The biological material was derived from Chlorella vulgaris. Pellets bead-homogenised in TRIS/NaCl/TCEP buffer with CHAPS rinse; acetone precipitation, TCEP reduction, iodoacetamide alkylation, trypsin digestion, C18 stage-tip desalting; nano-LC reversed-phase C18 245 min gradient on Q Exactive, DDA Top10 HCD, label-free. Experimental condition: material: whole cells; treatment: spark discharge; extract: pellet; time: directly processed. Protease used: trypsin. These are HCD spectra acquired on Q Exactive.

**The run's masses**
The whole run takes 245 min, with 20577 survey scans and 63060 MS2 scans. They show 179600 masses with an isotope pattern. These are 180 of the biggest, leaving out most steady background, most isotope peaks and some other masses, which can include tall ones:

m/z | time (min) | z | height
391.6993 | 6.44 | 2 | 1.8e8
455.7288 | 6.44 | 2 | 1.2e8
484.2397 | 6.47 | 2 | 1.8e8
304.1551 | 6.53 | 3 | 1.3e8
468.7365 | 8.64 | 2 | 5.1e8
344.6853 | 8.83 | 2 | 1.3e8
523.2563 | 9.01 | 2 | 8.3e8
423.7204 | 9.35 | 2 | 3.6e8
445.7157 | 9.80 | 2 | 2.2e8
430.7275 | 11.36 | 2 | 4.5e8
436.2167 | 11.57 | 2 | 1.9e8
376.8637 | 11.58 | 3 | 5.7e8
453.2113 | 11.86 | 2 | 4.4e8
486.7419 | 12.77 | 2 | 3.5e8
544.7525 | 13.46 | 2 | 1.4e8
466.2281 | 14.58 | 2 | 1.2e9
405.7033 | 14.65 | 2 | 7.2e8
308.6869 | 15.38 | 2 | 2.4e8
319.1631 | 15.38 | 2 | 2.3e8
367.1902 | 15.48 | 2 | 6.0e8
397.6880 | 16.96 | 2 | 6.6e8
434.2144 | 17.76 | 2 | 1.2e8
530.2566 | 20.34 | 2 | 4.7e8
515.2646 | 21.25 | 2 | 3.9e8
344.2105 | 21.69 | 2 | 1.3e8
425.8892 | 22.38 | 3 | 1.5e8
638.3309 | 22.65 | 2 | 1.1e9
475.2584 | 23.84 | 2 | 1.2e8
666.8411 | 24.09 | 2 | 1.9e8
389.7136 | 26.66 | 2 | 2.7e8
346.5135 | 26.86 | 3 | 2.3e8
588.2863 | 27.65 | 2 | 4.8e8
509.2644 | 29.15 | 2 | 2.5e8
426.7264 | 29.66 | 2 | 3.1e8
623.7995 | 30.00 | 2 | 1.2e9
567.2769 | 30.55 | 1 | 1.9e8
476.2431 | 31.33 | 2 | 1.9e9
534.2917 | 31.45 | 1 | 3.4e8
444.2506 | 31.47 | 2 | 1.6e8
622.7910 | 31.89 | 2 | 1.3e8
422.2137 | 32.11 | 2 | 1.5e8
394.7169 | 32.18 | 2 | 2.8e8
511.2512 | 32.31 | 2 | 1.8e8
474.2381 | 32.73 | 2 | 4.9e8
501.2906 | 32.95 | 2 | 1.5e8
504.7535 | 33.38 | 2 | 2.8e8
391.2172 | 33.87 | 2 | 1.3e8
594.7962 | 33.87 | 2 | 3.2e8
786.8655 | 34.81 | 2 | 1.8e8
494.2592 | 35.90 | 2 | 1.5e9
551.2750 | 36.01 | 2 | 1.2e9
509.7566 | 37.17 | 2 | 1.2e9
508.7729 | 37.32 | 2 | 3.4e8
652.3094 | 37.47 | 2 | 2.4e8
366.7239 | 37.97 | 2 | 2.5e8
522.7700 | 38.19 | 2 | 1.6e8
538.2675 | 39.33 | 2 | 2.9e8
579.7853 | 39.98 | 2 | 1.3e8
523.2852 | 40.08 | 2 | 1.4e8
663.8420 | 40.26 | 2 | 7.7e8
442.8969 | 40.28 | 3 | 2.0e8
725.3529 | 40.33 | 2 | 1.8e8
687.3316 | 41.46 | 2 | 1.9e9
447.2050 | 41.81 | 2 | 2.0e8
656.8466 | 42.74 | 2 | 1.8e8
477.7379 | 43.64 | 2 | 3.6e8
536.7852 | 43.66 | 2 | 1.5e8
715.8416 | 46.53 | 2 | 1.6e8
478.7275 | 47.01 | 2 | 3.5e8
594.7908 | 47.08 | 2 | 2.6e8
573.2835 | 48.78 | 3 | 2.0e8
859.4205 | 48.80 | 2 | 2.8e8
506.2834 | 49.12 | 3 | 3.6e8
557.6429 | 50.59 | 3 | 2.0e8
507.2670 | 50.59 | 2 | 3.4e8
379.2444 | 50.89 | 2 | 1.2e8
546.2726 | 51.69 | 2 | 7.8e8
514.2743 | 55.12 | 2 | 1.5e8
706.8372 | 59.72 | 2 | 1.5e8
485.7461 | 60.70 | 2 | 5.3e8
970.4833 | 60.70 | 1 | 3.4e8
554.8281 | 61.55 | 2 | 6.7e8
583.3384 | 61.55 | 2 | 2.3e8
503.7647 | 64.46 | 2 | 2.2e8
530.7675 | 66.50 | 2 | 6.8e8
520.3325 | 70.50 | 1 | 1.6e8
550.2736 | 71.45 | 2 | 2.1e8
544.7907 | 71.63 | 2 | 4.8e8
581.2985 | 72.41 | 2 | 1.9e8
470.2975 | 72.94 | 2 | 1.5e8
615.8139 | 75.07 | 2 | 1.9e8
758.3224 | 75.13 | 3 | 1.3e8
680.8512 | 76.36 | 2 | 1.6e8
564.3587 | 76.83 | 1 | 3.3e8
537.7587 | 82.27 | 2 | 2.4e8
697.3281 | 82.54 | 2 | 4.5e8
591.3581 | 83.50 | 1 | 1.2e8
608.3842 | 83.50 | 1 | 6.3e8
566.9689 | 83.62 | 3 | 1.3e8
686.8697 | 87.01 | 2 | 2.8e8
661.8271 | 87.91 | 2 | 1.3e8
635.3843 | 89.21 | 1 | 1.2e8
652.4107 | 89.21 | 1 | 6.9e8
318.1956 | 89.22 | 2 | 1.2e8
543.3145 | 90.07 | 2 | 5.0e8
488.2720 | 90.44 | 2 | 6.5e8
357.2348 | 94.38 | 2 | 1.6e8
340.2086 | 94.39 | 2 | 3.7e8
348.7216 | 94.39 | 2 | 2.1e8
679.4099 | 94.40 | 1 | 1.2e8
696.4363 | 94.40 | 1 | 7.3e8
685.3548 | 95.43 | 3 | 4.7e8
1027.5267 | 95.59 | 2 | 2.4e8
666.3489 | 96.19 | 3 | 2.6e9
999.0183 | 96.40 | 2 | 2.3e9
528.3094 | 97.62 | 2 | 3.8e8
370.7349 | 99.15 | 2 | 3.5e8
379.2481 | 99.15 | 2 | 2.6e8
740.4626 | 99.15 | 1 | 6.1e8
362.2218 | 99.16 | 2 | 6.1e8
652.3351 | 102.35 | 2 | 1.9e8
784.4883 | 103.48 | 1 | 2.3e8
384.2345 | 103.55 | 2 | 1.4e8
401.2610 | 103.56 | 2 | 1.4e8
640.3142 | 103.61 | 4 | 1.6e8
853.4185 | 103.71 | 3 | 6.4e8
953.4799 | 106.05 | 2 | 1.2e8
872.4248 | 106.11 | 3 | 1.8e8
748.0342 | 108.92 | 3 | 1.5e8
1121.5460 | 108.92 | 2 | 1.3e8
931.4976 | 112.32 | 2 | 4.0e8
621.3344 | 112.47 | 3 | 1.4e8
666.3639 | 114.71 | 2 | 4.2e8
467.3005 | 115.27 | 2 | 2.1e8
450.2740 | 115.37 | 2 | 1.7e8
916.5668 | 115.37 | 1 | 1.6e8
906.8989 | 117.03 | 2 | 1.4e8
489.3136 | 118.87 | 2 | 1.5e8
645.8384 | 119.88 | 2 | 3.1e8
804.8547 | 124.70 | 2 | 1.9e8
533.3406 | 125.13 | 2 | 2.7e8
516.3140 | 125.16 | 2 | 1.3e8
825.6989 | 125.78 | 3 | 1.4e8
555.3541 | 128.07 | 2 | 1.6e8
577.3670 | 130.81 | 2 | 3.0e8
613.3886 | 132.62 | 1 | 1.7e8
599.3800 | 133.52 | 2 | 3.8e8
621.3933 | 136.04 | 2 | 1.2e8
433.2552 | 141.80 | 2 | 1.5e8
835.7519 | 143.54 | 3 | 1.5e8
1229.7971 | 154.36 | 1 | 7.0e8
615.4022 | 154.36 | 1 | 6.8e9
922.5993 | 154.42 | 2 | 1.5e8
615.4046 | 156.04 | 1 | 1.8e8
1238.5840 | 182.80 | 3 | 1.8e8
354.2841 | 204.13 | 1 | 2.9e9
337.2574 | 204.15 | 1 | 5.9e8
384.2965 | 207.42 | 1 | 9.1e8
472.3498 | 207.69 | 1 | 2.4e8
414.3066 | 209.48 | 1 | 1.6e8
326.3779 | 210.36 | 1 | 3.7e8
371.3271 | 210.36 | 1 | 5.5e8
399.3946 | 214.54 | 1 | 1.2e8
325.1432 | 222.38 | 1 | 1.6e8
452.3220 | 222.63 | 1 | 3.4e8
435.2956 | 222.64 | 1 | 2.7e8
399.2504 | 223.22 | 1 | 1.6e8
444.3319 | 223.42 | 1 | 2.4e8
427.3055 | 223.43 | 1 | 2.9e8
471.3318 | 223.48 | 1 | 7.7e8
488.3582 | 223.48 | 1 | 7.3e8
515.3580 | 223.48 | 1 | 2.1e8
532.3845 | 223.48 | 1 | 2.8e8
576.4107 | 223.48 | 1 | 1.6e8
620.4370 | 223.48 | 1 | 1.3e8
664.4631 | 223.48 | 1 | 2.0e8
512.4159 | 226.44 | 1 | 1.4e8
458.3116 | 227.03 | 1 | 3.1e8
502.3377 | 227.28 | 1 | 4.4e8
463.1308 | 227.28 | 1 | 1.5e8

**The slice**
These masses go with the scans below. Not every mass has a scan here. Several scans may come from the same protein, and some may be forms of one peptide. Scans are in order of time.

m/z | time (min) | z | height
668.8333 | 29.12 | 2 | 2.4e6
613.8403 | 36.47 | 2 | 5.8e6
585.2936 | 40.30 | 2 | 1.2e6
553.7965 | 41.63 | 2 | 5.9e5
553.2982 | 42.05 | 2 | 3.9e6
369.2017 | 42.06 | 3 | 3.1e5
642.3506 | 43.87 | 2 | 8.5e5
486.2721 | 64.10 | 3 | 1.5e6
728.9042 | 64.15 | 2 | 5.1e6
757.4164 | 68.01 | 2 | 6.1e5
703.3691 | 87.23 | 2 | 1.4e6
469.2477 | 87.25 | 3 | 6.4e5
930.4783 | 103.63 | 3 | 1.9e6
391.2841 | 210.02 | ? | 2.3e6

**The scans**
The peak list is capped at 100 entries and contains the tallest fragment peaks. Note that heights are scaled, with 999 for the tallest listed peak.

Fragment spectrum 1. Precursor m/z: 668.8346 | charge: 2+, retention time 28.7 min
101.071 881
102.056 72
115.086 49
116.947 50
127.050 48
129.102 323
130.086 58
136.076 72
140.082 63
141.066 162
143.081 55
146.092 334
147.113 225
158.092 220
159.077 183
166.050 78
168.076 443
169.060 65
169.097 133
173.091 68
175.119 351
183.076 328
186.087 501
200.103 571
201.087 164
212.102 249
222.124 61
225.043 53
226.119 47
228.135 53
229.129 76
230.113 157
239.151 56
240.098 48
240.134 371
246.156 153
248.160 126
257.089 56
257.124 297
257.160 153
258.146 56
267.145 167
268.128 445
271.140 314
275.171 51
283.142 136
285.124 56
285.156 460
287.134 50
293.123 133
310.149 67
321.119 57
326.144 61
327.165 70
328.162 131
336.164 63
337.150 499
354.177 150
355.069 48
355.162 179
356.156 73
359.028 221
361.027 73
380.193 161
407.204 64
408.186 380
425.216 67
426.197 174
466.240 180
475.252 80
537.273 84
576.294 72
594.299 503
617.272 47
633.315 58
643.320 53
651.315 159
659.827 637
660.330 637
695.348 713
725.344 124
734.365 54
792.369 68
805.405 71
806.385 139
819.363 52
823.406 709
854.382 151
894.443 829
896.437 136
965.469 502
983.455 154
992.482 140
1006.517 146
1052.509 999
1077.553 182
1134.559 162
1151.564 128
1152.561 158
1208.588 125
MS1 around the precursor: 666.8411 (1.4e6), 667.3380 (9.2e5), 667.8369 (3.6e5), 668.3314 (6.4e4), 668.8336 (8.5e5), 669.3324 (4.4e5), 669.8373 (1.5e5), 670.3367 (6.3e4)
Possible identities:
1. QGVSAAQTGAGYAR [0.99]
From: Rhodanese domain-containing protein (D9Q98_006445, A0A9D4TKB0)
Peak labels: a1 101.071; internal AA-CO 115.086; immonium Y 136.076; internal SA-H2O 141.066; internal AA 143.081; a2 158.092; internal SA 159.077; b2-H2O 168.076; b2-NH3 169.060; y1 175.119; b2 186.087; internal AQ 200.103; internal QT-H2O 212.102; y2-NH3 229.129; internal QT 230.113; internal VSA-H2O 240.134; y2 246.156; a3 257.160; internal VSA 258.146; b3-H2O 267.145; b3-NH3 268.128; internal AAQ 271.140; b3 285.156; internal QTG 287.134; b4-H2O 354.177; b4-NH3 355.162; b5-H2O 425.216; b5-NH3 426.197; y4 466.240; y5 537.273; y12 2+ 576.294; y6 594.299; precursor-H2O 2+ 659.827; precursor-H2O 2+ 13C 660.330; y7 695.348; y8-NH3 806.385; y8 823.406; y9 894.443; y10 965.469; y11 1052.509; y12-NH3 1134.559

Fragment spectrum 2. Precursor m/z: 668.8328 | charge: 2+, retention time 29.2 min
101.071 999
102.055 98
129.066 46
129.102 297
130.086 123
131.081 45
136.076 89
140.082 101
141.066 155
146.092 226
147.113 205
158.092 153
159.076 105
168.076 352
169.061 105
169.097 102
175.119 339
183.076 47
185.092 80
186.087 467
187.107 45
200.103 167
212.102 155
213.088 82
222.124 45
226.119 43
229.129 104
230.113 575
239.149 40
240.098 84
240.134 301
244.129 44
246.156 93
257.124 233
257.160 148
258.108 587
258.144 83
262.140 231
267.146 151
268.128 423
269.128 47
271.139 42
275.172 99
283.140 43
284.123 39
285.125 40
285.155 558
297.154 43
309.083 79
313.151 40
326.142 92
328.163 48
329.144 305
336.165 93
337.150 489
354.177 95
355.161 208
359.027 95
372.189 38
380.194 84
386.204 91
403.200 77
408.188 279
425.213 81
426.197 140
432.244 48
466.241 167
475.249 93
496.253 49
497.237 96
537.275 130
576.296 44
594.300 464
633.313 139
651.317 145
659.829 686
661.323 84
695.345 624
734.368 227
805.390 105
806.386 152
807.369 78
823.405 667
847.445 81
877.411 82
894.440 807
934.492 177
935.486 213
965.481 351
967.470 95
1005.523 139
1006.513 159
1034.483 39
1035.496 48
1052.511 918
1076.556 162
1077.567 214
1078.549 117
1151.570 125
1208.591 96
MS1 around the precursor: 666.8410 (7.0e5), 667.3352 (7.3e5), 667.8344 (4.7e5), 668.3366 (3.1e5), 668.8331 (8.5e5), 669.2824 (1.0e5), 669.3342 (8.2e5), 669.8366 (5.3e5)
The same precursor as scan 1. Shared peaks include scan 1's y5, y6, y7, y8, y9, y10, y11 and y12 2+.
Possible identities:
1. QGVSAAQTGAGYAR [0.99]
From: Rhodanese domain-containing protein (D9Q98_006445, A0A9D4TKB0)
Peak labels: a1 101.071; internal GA 129.066; internal SA-CO 131.081; immonium Y 136.076; internal SA-H2O 141.066; a2 158.092; internal SA 159.076; b2-H2O 168.076; b2-NH3 169.061; internal VS-H2O 169.097; y1 175.119; b2 186.087; internal VS 187.107; internal AQ 200.103; internal QT-H2O 212.102; internal GVS-H2O 226.119; y2-NH3 229.129; internal QT 230.113; internal VSA-H2O 240.134; internal GVS 244.129; y2 246.156; a3 257.160; internal VSA 258.144; b3-H2O 267.146; b3-NH3 268.128; internal AAQ 271.139; b3 285.155; b4-H2O 354.177; b4-NH3 355.161; b4 372.189; y8-H2O 2+ 403.200; b5-H2O 425.213; b5-NH3 426.197; y4 466.241; b6-H2O 496.253; b6-NH3 497.237; y5 537.275; y12 2+ 576.296; y6 594.300; precursor-H2O 2+ 659.829; y7 695.345; y8-H2O 805.390; y8-NH3 806.386; y8 823.405; y9-NH3 877.411; y9 894.440; y10 965.481; y11-NH3 1035.496; y11 1052.511; y12 1151.570; y13 1208.591

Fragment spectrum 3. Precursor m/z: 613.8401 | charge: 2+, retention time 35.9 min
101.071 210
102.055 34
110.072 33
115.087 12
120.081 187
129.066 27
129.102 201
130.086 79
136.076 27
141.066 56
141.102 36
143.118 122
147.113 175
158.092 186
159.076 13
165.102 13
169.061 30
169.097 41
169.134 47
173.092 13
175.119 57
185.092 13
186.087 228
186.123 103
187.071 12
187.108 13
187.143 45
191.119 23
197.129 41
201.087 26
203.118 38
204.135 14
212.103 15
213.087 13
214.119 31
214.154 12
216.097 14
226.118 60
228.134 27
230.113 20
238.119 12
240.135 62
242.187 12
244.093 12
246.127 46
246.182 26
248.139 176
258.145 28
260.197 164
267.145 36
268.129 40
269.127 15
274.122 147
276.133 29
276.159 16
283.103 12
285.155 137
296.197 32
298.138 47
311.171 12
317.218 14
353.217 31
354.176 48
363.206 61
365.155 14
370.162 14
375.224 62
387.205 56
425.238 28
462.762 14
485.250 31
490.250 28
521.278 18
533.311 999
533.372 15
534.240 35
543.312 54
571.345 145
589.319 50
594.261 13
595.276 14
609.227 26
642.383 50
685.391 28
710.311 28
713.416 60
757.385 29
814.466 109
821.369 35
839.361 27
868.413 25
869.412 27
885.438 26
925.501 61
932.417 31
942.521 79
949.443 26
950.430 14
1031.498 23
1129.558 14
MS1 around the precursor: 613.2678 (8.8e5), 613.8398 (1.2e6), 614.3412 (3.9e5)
Possible identities:
1. NAVQTAAPVVEK [0.99]
From: Rhodanese domain-containing protein (D9Q98_006445, A0A9D4TKB0)
Peak labels: immonium Q 101.071; immonium E 102.055; y1-H2O 129.102; y1-NH3 130.086; y1 147.113; a2 158.092; b2-NH3 169.061; b2 186.087; internal AAP 240.135; y2-H2O 258.145; b3-H2O 267.145; b3-NH3 268.129; y2 276.159; b3 285.155; internal PVV 296.197; y3 375.224; internal PVVE 425.238; y9-H2O 2+ 462.762; y5 571.345; y6 642.383; y7 713.416; y8 814.466; y9-NH3 925.501; y9 942.521

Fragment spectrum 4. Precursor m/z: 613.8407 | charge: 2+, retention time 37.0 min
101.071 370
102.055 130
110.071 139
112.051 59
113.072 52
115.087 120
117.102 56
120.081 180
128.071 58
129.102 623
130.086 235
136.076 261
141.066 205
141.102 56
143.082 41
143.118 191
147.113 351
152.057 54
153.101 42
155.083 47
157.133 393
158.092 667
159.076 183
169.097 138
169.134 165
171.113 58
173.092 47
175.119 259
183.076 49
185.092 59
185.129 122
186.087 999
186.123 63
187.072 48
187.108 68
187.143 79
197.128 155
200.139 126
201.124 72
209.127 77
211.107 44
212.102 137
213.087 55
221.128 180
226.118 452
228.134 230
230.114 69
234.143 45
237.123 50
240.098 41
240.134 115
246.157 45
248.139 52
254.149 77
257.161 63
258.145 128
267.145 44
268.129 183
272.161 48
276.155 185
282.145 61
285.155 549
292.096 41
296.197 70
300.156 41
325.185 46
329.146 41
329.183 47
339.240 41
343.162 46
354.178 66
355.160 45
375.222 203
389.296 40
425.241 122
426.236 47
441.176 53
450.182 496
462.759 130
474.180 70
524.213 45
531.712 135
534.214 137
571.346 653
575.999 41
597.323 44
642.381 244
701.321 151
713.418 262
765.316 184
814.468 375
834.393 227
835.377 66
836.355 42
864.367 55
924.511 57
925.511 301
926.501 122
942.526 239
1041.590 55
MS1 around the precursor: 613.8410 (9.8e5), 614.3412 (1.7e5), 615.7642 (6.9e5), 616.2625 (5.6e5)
The same precursor as scan 3. Recurring here: that scan's y1, y2, y3, y5, y6, y7, y8 and y9.
Possible identities:
1. NAVQTAAPVVEK [0.99]
From: Rhodanese domain-containing protein (D9Q98_006445, A0A9D4TKB0)
Peak labels: immonium Q 101.071; immonium E 102.055; y1-H2O 129.102; y1-NH3 130.086; y1 147.113; a2 158.092; b2 186.087; internal AAP 240.134; a3 257.161; y2-H2O 258.145; b3-H2O 267.145; b3-NH3 268.129; y2 276.155; b3 285.155; internal PVV 296.197; internal VQT 329.183; y3 375.222; internal PVVE 425.241; y9-H2O 2+ 462.759; y5 571.346; y6 642.381; y7 713.418; y8 814.468; y9-H2O 924.511; y9 942.526; y10 1041.590

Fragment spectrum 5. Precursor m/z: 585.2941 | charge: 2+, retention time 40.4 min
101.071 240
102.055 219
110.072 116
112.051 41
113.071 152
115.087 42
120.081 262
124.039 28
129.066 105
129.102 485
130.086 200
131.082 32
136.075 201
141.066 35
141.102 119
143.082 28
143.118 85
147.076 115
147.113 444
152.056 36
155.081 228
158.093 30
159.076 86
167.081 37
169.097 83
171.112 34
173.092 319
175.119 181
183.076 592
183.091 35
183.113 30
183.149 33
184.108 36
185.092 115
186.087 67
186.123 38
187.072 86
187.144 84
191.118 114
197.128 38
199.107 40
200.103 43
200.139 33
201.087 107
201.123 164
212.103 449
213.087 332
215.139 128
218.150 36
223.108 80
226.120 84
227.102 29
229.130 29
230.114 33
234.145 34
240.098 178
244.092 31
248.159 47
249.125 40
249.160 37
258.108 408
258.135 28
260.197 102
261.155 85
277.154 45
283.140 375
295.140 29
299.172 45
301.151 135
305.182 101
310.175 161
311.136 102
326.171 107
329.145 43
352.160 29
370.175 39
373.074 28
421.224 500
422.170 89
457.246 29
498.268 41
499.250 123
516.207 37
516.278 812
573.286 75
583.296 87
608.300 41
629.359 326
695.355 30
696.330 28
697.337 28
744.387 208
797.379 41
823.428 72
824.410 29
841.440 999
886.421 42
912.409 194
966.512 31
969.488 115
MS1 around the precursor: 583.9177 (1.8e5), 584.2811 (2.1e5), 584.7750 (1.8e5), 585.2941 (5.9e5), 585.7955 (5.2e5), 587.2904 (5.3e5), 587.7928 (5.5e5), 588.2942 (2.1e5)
Possible identities:
1. EAGAPDLPNASK [0.99]
From: Rhodanese domain-containing protein (D9Q98_006445, A0A9D4TKB0)
Peak labels: internal AG-CO 101.071; a1 102.055; internal AG 129.066; y1-H2O 129.102; y1-NH3 130.086; internal AS-CO 131.082; internal AS-H2O 141.066; internal AP-CO 141.102; y1 147.113; internal NA-CO 158.093; internal AS 159.076; internal AP 169.097; a2 173.092; b2-H2O 183.076; internal PN-CO 184.108; internal PD-CO 185.092; internal NA 186.087; internal AGA 200.103; b2 201.087; internal PN 212.103; internal PD 213.087; internal GAP 226.120; a3 230.114; y2 234.145; b3-H2O 240.098; b3 258.108; internal PNA 283.140; a4 301.151; y3 305.182; b4-H2O 311.136; internal PDL 326.171; b4 329.145; y8 2+ 421.224; y5-H2O 498.268; y5-NH3 499.250; y5 516.278; internal PDLPNA 608.300; y6 629.359; y7 744.387; y8-H2O 823.428; y8-NH3 824.410; y8 841.440

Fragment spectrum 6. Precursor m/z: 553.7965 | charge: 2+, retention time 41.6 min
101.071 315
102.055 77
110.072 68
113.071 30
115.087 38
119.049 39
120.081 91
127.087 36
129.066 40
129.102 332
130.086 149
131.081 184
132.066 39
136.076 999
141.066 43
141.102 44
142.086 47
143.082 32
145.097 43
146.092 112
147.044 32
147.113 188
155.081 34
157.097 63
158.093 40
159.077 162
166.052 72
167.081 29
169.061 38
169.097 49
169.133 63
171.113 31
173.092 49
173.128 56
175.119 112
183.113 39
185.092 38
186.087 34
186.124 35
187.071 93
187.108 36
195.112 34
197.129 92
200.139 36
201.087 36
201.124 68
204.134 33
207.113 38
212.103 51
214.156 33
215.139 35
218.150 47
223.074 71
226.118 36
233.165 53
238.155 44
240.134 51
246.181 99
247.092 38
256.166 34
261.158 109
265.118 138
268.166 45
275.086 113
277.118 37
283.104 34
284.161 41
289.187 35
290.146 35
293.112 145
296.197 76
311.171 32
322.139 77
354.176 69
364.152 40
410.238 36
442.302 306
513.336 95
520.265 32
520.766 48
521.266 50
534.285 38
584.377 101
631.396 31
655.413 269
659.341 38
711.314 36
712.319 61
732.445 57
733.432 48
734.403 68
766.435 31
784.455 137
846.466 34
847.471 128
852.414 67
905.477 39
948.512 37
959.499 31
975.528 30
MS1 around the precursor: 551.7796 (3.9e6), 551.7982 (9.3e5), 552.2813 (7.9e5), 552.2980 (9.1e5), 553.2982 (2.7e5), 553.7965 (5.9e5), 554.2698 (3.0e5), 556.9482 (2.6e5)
Possible identities:
1. SAYEAAAPVVK with an M+1 precursor [0.99]
From: Rhodanese domain-containing protein (D9Q98_006445, A0A9D4TKB0)
Peak labels: immonium E 102.055; y1-H2O 129.102; y1-NH3 130.086; a2 131.081; immonium Y 136.076; b2-H2O 141.066; y1 147.113; b2 159.077; internal AAP 240.134; y2 246.181; internal APV 268.166; internal PVV 296.197; internal AAAP 311.171; b3 322.139; internal AYE 364.152; y4 442.302; y5 513.336; y6 584.377; y7 655.413; y8 784.455

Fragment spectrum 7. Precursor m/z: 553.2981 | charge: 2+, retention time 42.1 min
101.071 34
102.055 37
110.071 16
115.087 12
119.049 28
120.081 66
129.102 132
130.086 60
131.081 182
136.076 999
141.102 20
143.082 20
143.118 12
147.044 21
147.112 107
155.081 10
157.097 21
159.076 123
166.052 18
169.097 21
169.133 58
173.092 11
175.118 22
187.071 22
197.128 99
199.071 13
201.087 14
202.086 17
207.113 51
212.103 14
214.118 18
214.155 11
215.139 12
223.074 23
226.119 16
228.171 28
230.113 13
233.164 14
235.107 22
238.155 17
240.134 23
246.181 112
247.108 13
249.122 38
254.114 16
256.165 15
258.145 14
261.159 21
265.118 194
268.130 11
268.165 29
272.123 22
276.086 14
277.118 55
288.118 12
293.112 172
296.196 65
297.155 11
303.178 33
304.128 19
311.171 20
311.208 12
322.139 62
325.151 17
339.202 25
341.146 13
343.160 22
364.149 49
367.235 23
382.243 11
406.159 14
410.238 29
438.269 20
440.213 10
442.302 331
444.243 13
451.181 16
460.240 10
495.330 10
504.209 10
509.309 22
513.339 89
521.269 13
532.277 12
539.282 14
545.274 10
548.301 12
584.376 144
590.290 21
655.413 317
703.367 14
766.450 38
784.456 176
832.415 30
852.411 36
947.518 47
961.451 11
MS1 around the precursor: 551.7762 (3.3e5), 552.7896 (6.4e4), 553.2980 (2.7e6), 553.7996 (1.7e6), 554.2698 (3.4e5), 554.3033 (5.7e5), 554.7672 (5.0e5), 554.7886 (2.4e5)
Possible identities:
1. SAYEAAAPVVK [0.99]
From: Rhodanese domain-containing protein (D9Q98_006445, A0A9D4TKB0)
Peak labels: immonium E 102.055; internal AA-CO 115.087; y1-H2O 129.102; y1-NH3 130.086; a2 131.081; immonium Y 136.076; internal AP-CO 141.102; internal AA 143.082; y1 147.112; b2 159.076; internal AP 169.097; internal PV-CO 169.133; internal EA-CO 173.092; internal PV 197.128; internal EA 201.087; internal AY-CO 207.113; internal AAA 214.118; y2-H2O 228.171; internal AY 235.107; internal AAP 240.134; y2 246.181; internal EAA-H2O 254.114; internal YE-CO 265.118; internal APV 268.165; internal EAA 272.123; internal YE 293.112; internal PVV 296.196; b3-H2O 304.128; internal AAAP 311.171; b3 322.139; internal AAPV 339.202; internal EAAA 343.160; internal AYE 364.149; internal APVV 367.235; y4 442.302; b4 451.181; b5-H2O 504.209; y5 513.339; y6 584.376; y7 655.413; y8-H2O 766.450; y8 784.456; y9 947.518

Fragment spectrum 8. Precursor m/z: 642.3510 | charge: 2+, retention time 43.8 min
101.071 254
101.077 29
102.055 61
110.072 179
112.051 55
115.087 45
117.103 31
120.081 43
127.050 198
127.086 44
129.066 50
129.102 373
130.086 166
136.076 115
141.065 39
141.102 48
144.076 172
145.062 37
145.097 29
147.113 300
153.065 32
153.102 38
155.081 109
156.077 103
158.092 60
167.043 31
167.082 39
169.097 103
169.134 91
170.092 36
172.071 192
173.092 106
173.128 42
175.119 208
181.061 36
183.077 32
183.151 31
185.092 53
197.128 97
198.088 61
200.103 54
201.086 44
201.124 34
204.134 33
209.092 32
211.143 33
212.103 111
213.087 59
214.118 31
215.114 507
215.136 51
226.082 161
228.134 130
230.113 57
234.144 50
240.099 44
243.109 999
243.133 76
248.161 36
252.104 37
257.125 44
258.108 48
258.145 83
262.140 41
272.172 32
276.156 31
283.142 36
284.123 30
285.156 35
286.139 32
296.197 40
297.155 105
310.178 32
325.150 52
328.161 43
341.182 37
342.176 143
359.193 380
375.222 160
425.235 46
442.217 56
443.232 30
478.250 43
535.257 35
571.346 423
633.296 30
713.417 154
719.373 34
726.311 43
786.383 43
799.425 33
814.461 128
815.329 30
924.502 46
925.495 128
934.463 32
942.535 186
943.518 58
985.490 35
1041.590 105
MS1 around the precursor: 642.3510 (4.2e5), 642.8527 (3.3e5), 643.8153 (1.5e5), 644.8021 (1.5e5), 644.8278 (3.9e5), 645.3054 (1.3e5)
Against scan 4, this peptide measures about 57.02 Da heavier. The peaks in common include scan 4's y1, y2, y3, y5, y7, y8 and y10. Moved by the same mass: scan 4's b2 to 243.109, b3 to 342.176.
Possible identities:
1. (cam)-NAVQTAAPVVEK [0.80]
From: Rhodanese domain-containing protein (D9Q98_006445, A0A9D4TKB0), if the peptide is right
Peak labels: immonium Q 101.071; immonium E 102.055; y1-H2O 129.102; y1-NH3 130.086; internal AP-CO 141.102; a1 144.076; internal TA-CO 145.097; y1 147.113; internal TA-H2O 155.081; internal AP 169.097; internal PV-CO 169.134; b1 172.071; internal TA 173.092; internal PV 197.128; internal QT-H2O 212.103; a2 215.114; b2-NH3 226.082; internal VQ 228.134; internal QT 230.113; b2 243.109; y2-H2O 258.145; y2 276.156; internal PVV 296.197; b3-NH3 325.150; internal TAAP 341.182; b3 342.176; y3 375.222; internal PVVE 425.235; y5 571.346; y7 713.417; y8 814.461; y9-NH3 925.495; y10 1041.590

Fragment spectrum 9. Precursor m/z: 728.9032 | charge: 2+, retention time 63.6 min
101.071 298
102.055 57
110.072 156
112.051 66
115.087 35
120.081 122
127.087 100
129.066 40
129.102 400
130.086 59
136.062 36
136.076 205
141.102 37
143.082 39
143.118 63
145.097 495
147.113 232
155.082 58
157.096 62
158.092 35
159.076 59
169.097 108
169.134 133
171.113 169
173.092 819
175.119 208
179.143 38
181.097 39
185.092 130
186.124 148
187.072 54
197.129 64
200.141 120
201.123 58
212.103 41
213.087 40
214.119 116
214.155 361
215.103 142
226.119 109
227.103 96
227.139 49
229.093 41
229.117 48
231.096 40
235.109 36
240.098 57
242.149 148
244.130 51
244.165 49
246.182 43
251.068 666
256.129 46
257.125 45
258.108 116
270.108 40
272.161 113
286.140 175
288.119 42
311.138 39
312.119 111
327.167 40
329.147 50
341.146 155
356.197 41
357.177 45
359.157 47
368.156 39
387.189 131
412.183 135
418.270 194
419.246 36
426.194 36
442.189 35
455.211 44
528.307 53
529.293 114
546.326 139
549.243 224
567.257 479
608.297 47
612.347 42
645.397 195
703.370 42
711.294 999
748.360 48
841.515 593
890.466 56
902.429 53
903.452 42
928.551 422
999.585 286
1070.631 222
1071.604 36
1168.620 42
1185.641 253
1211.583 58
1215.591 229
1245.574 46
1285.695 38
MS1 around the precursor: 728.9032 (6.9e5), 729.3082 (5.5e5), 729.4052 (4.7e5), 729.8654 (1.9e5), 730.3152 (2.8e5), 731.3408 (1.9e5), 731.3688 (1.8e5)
Possible identities:
1. TAVDAASPVVQTGLK [0.99]
From: Rhodanese domain-containing protein (D9Q98_006445, A0A9D4TKB0)
Peak labels: immonium Q 101.071; y1-H2O 129.102; y1-NH3 130.086; a2 145.097; y1 147.113; b2-H2O 155.082; b2 173.092; a3 244.165; internal ASP 256.129; internal DAA 258.108; b3 272.161; internal AVD 286.140; internal AASP 327.167; internal AVDA 357.177; b4 387.189; y4 418.270; y5-NH3 529.293; y5 546.326; y6 645.397; y8 841.515; y9 928.551; y10 999.585; y11 1070.631; y12-NH3 1168.620; y12 1185.641

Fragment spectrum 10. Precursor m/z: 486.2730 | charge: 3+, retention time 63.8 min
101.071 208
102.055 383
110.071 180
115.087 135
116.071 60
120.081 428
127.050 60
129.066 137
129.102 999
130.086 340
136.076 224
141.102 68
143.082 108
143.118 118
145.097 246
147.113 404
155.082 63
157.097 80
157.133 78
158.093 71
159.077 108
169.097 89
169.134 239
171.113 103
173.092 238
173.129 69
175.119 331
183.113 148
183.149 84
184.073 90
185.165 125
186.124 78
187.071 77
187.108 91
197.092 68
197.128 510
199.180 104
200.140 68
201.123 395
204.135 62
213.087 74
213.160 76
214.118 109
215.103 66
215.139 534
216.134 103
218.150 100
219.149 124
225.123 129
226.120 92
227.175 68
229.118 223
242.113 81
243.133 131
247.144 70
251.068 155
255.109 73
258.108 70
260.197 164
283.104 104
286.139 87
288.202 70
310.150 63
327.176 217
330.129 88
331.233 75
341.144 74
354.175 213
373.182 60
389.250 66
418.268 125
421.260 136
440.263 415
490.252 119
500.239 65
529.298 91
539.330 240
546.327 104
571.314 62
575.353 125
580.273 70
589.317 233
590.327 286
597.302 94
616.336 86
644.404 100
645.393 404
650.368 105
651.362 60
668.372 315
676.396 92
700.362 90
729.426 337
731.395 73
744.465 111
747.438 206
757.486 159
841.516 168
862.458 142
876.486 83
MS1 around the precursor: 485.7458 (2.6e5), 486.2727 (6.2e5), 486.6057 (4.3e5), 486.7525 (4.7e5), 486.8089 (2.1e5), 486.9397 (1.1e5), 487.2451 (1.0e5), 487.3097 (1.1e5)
Same neutral mass as scan 9, in a different charge state and at about the same time. Recurring here: that scan's b2, y1, y4, y5, y6 and y8.
Possible identities:
1. TAVDAASPVVQTGLK [0.99]
From: Rhodanese domain-containing protein (D9Q98_006445, A0A9D4TKB0)
Peak labels: immonium Q 101.071; y1-H2O 129.102; y1-NH3 130.086; a2 145.097; y1 147.113; b2-H2O 155.082; b2 173.092; y4-NH3 2+ 201.123; y2 260.197; y4 418.268; y8 2+ 421.260; y5-NH3 529.298; y5 546.327; y6 645.393; y7 744.465; y8 841.516

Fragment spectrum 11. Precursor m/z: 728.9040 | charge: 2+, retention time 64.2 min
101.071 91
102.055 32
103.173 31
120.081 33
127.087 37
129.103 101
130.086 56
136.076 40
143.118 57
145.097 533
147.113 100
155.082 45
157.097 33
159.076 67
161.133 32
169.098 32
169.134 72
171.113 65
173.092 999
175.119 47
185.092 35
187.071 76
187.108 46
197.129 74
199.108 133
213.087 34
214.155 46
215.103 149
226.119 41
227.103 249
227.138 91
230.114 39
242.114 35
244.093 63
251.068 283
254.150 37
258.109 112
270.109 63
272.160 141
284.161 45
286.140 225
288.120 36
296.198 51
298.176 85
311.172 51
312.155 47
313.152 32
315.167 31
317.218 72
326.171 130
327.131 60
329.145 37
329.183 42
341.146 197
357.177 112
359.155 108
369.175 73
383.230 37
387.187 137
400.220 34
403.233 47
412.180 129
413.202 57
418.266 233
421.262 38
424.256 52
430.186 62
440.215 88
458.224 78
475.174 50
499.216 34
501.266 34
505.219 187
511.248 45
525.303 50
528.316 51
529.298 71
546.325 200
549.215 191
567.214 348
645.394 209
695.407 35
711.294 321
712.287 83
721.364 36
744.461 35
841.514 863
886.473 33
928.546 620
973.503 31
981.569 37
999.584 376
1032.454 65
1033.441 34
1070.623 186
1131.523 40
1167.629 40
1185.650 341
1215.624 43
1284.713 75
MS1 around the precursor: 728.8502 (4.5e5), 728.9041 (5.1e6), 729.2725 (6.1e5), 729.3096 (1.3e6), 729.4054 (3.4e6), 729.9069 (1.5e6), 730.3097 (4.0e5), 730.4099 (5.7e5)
The same precursor as scan 9. Recurring here: scan 9's y4, y5, y6, y8, y9, y10, y11 and y12.
Possible identities:
1. TAVDAASPVVQTGLK [0.99]
From: Rhodanese domain-containing protein (D9Q98_006445, A0A9D4TKB0)
Peak labels: immonium Q 101.071; y1-H2O 129.103; y1-NH3 130.086; internal AV-CO 143.118; a2 145.097; y1 147.113; b2-H2O 155.082; internal SP-CO 157.097; internal AS 159.076; internal PV-CO 169.134; internal AV 171.113; b2 173.092; internal SP 185.092; internal DA 187.071; internal VD-CO 187.108; internal PV 197.129; internal VD 215.103; internal QT 230.114; b3-H2O 254.150; internal DAA 258.109; b3 272.160; internal SPV 284.161; internal AVD 286.140; internal PVV 296.198; internal VQT-H2O 311.172; y3 317.218; internal VQT 329.183; internal AVDA 357.177; b4-H2O 369.175; internal SPVV 383.230; b4 387.187; internal QTGL 400.220; y4 418.266; y8 2+ 421.262; internal PVVQ 424.256; b5-H2O 440.215; b5 458.224; b6-H2O 511.248; internal PVVQT 525.303; y5-H2O 528.316; y5-NH3 529.298; y5 546.325; y6 645.394; y7 744.461; y8 841.514; y9 928.546; y10-H2O 981.569; y10 999.584; y11 1070.623; y12-H2O 1167.629; y12 1185.650; y13 1284.713

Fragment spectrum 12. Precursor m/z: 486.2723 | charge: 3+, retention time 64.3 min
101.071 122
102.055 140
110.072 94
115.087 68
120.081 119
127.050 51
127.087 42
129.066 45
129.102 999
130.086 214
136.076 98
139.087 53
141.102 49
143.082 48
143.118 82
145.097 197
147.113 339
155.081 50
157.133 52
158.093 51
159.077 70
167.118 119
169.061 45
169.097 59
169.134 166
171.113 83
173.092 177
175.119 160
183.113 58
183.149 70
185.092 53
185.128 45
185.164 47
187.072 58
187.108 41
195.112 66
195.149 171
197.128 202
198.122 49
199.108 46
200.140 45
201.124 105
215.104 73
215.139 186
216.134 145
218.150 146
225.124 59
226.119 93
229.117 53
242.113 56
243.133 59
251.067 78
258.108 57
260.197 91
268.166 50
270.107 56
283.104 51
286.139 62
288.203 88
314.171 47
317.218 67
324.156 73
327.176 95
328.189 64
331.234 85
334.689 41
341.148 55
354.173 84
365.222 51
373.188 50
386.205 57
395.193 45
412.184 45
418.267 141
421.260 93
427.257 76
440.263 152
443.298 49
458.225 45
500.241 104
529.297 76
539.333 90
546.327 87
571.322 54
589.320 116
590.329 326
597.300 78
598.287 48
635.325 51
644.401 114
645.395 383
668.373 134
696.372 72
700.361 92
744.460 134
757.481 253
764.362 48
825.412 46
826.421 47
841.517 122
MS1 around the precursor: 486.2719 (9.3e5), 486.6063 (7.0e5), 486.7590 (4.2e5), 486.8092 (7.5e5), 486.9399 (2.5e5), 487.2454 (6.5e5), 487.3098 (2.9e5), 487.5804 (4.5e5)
The same neutral mass as scan 11, at another charge and at about the same time. Shared peaks include scan 11's y1, y3, y4, y5, y6, y7, y8 and y8 2+.
Possible identities:
1. TAVDAASPVVQTGLK [0.99]
From: Rhodanese domain-containing protein (D9Q98_006445, A0A9D4TKB0)
Peak labels: immonium Q 101.071; y1-H2O 129.102; y1-NH3 130.086; a2 145.097; y1 147.113; b2-H2O 155.081; b2 173.092; y4-NH3 2+ 201.124; internal DAA 258.108; y2 260.197; internal AVD 286.139; y3 317.218; internal VQTG 386.205; y4 418.267; y8 2+ 421.260; b5 458.225; y5-NH3 529.297; y5 546.327; b7-H2O 598.287; y6 645.395; y7 744.460; y8 841.517

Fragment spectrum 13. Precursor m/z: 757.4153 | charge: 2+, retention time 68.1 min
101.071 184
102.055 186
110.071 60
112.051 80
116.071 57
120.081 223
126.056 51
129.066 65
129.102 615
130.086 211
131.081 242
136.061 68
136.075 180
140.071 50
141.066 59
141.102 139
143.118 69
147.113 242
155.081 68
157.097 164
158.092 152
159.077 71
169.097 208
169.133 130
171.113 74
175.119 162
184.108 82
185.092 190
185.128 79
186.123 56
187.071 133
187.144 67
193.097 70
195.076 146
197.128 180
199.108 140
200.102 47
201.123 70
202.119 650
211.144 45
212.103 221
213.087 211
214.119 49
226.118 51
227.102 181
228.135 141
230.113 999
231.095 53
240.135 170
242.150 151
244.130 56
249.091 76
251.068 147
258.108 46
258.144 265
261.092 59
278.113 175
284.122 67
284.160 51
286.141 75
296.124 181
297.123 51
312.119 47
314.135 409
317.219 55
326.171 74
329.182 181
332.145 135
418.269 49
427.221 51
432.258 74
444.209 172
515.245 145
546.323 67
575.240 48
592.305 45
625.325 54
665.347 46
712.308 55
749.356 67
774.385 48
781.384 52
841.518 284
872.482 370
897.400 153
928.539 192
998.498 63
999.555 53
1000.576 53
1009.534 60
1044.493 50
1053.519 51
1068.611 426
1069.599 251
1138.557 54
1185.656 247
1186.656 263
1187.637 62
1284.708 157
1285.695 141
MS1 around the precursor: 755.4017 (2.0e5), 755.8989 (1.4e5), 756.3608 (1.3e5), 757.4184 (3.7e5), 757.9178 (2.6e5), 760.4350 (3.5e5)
Relative to scan 10, the neutral mass is about 57.02 Da heavier. Shared peaks include scan 10's y1, y4, y5 and y8. Moved by the same mass: scan 10's b2 to 230.113, y2 to 317.219 (y3 here).
Possible identities:
1. (cam)-TAVDAASPVVQTGLK [0.90]
From: Rhodanese domain-containing protein (D9Q98_006445, A0A9D4TKB0)
Peak labels: immonium Q 101.071; y1-H2O 129.102; y1-NH3 130.086; a1 131.081; y1 147.113; b1 159.077; a2 202.119; b2-H2O 212.103; b2 230.113; internal DAA 258.108; internal SPV 284.160; internal AVD 286.141; y3 317.219; b3 329.182; y4 418.269; b4 444.209; b5 515.245; y5 546.323; y8 841.518; y9 928.539; y12 1185.656; y12 13C 1186.656; y13 1284.708

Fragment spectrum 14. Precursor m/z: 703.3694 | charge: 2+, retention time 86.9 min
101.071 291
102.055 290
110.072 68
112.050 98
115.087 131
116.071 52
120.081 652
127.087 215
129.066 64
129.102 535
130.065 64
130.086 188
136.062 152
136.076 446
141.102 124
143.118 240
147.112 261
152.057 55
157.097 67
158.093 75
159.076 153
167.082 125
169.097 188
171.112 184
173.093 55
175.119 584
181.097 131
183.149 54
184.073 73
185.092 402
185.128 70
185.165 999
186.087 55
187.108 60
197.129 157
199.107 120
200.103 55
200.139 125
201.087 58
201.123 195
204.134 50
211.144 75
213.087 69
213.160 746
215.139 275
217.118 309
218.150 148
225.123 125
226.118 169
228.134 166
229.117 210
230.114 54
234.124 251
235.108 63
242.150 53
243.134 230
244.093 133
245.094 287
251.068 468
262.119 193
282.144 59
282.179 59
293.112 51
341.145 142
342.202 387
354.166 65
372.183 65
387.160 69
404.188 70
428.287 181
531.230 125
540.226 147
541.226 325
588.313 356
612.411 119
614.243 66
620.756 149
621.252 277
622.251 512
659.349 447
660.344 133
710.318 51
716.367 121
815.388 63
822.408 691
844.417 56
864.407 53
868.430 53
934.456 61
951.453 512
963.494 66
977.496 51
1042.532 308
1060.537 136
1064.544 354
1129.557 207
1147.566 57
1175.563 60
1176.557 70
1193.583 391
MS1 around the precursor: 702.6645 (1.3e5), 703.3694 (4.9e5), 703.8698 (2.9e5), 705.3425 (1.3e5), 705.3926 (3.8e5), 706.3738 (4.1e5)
Possible identities:
1. LVELEYAAINDR [0.99]
From: Rhodanese domain-containing protein (D9Q98_006445, A0A9D4TKB0)
Peak labels: immonium E 102.055; immonium Y 136.076; y1-NH3 158.093; y1 175.119; a2 185.165; b2 213.160; b3 342.202; y3-NH3 387.160; y3 404.188; y5 588.313; y6 659.349; y7 822.408; y8 951.453; y9 1064.544; y10-H2O 1175.563; y10-NH3 1176.557; y10 1193.583

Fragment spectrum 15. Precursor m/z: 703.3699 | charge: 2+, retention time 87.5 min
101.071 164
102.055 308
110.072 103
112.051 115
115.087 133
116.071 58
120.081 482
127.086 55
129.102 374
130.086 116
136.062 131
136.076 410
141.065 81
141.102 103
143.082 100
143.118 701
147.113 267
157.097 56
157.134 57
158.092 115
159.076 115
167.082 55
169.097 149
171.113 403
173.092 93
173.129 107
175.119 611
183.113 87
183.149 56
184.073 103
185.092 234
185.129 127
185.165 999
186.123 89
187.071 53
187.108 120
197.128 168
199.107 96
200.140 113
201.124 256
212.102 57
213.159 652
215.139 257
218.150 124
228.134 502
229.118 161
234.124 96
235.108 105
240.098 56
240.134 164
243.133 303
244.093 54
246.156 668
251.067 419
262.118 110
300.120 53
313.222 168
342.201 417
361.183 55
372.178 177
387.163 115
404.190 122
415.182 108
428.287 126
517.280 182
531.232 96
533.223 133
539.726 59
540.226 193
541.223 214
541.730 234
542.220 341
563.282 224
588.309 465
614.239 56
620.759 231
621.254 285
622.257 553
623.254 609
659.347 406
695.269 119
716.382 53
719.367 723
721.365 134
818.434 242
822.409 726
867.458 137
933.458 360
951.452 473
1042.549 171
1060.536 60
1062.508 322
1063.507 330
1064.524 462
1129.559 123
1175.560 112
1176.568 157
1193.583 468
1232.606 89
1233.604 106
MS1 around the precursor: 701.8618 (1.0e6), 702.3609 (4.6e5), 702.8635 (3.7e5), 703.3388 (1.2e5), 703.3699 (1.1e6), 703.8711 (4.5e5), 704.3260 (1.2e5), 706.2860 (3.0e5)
Same precursor as scan 14. Shared peaks include that scan's y1, y3, y5, y6, y7, y8, y9 and y10.
Possible identities:
1. LVELEYAAINDR [0.99]
From: Rhodanese domain-containing protein (D9Q98_006445, A0A9D4TKB0)
Peak labels: immonium E 102.055; immonium Y 136.076; y1-NH3 158.092; y1 175.119; a2 185.165; b2 213.159; b3 342.201; internal ELE 372.178; y3-NH3 387.163; y3 404.190; y4 517.280; y5 588.309; y6 659.347; b7 818.434; y7 822.409; y8 951.452; y9 1064.524; y10-H2O 1175.560; y10-NH3 1176.568; y10 1193.583
Another precursor seems to contribute: GLGLEDVGVTTDAR (2+), giving b2 171.113; b3 228.134; y2 246.156; y3 361.183; y5 563.282; y7 719.367; y9 933.458; y10 1062.508; y12 1232.606

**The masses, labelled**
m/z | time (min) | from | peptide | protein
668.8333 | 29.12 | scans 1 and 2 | QGVSAAQTGAGYAR | Rhodanese domain-containing protein (A0A9D4TKB0)
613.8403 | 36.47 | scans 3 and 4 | NAVQTAAPVVEK | Rhodanese domain-containing protein (A0A9D4TKB0)
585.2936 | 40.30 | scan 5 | EAGAPDLPNASK | Rhodanese domain-containing protein (A0A9D4TKB0)
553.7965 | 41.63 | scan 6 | SAYEAAAPVVK with an M+1 precursor | Rhodanese domain-containing protein (A0A9D4TKB0)
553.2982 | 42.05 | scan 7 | SAYEAAAPVVK | Rhodanese domain-containing protein (A0A9D4TKB0)
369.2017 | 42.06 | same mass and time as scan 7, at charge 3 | SAYEAAAPVVK | Rhodanese domain-containing protein (A0A9D4TKB0)
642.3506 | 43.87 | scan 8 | (cam)-NAVQTAAPVVEK (uncertain) | Rhodanese domain-containing protein (A0A9D4TKB0), if the peptide is right
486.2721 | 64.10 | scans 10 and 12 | TAVDAASPVVQTGLK | Rhodanese domain-containing protein (A0A9D4TKB0)
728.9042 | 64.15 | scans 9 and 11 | TAVDAASPVVQTGLK | Rhodanese domain-containing protein (A0A9D4TKB0)
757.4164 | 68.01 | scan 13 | (cam)-TAVDAASPVVQTGLK | Rhodanese domain-containing protein (A0A9D4TKB0)
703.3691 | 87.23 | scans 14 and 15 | LVELEYAAINDR | Rhodanese domain-containing protein (A0A9D4TKB0)
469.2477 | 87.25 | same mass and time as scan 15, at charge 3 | LVELEYAAINDR | Rhodanese domain-containing protein (A0A9D4TKB0)
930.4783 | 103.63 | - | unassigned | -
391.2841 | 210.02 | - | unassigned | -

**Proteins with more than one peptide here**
- Scans 1, 2, 3, 4, 5, 6, 7, 9, 10, 11, 12, 13, 14 and 15: 6 peptides of Rhodanese domain-containing protein (D9Q98_006445, A0A9D4TKB0). These scans cover residues 89-125, 129-143 and 255-278 of its 411 residues. Scan 8 may belong here too.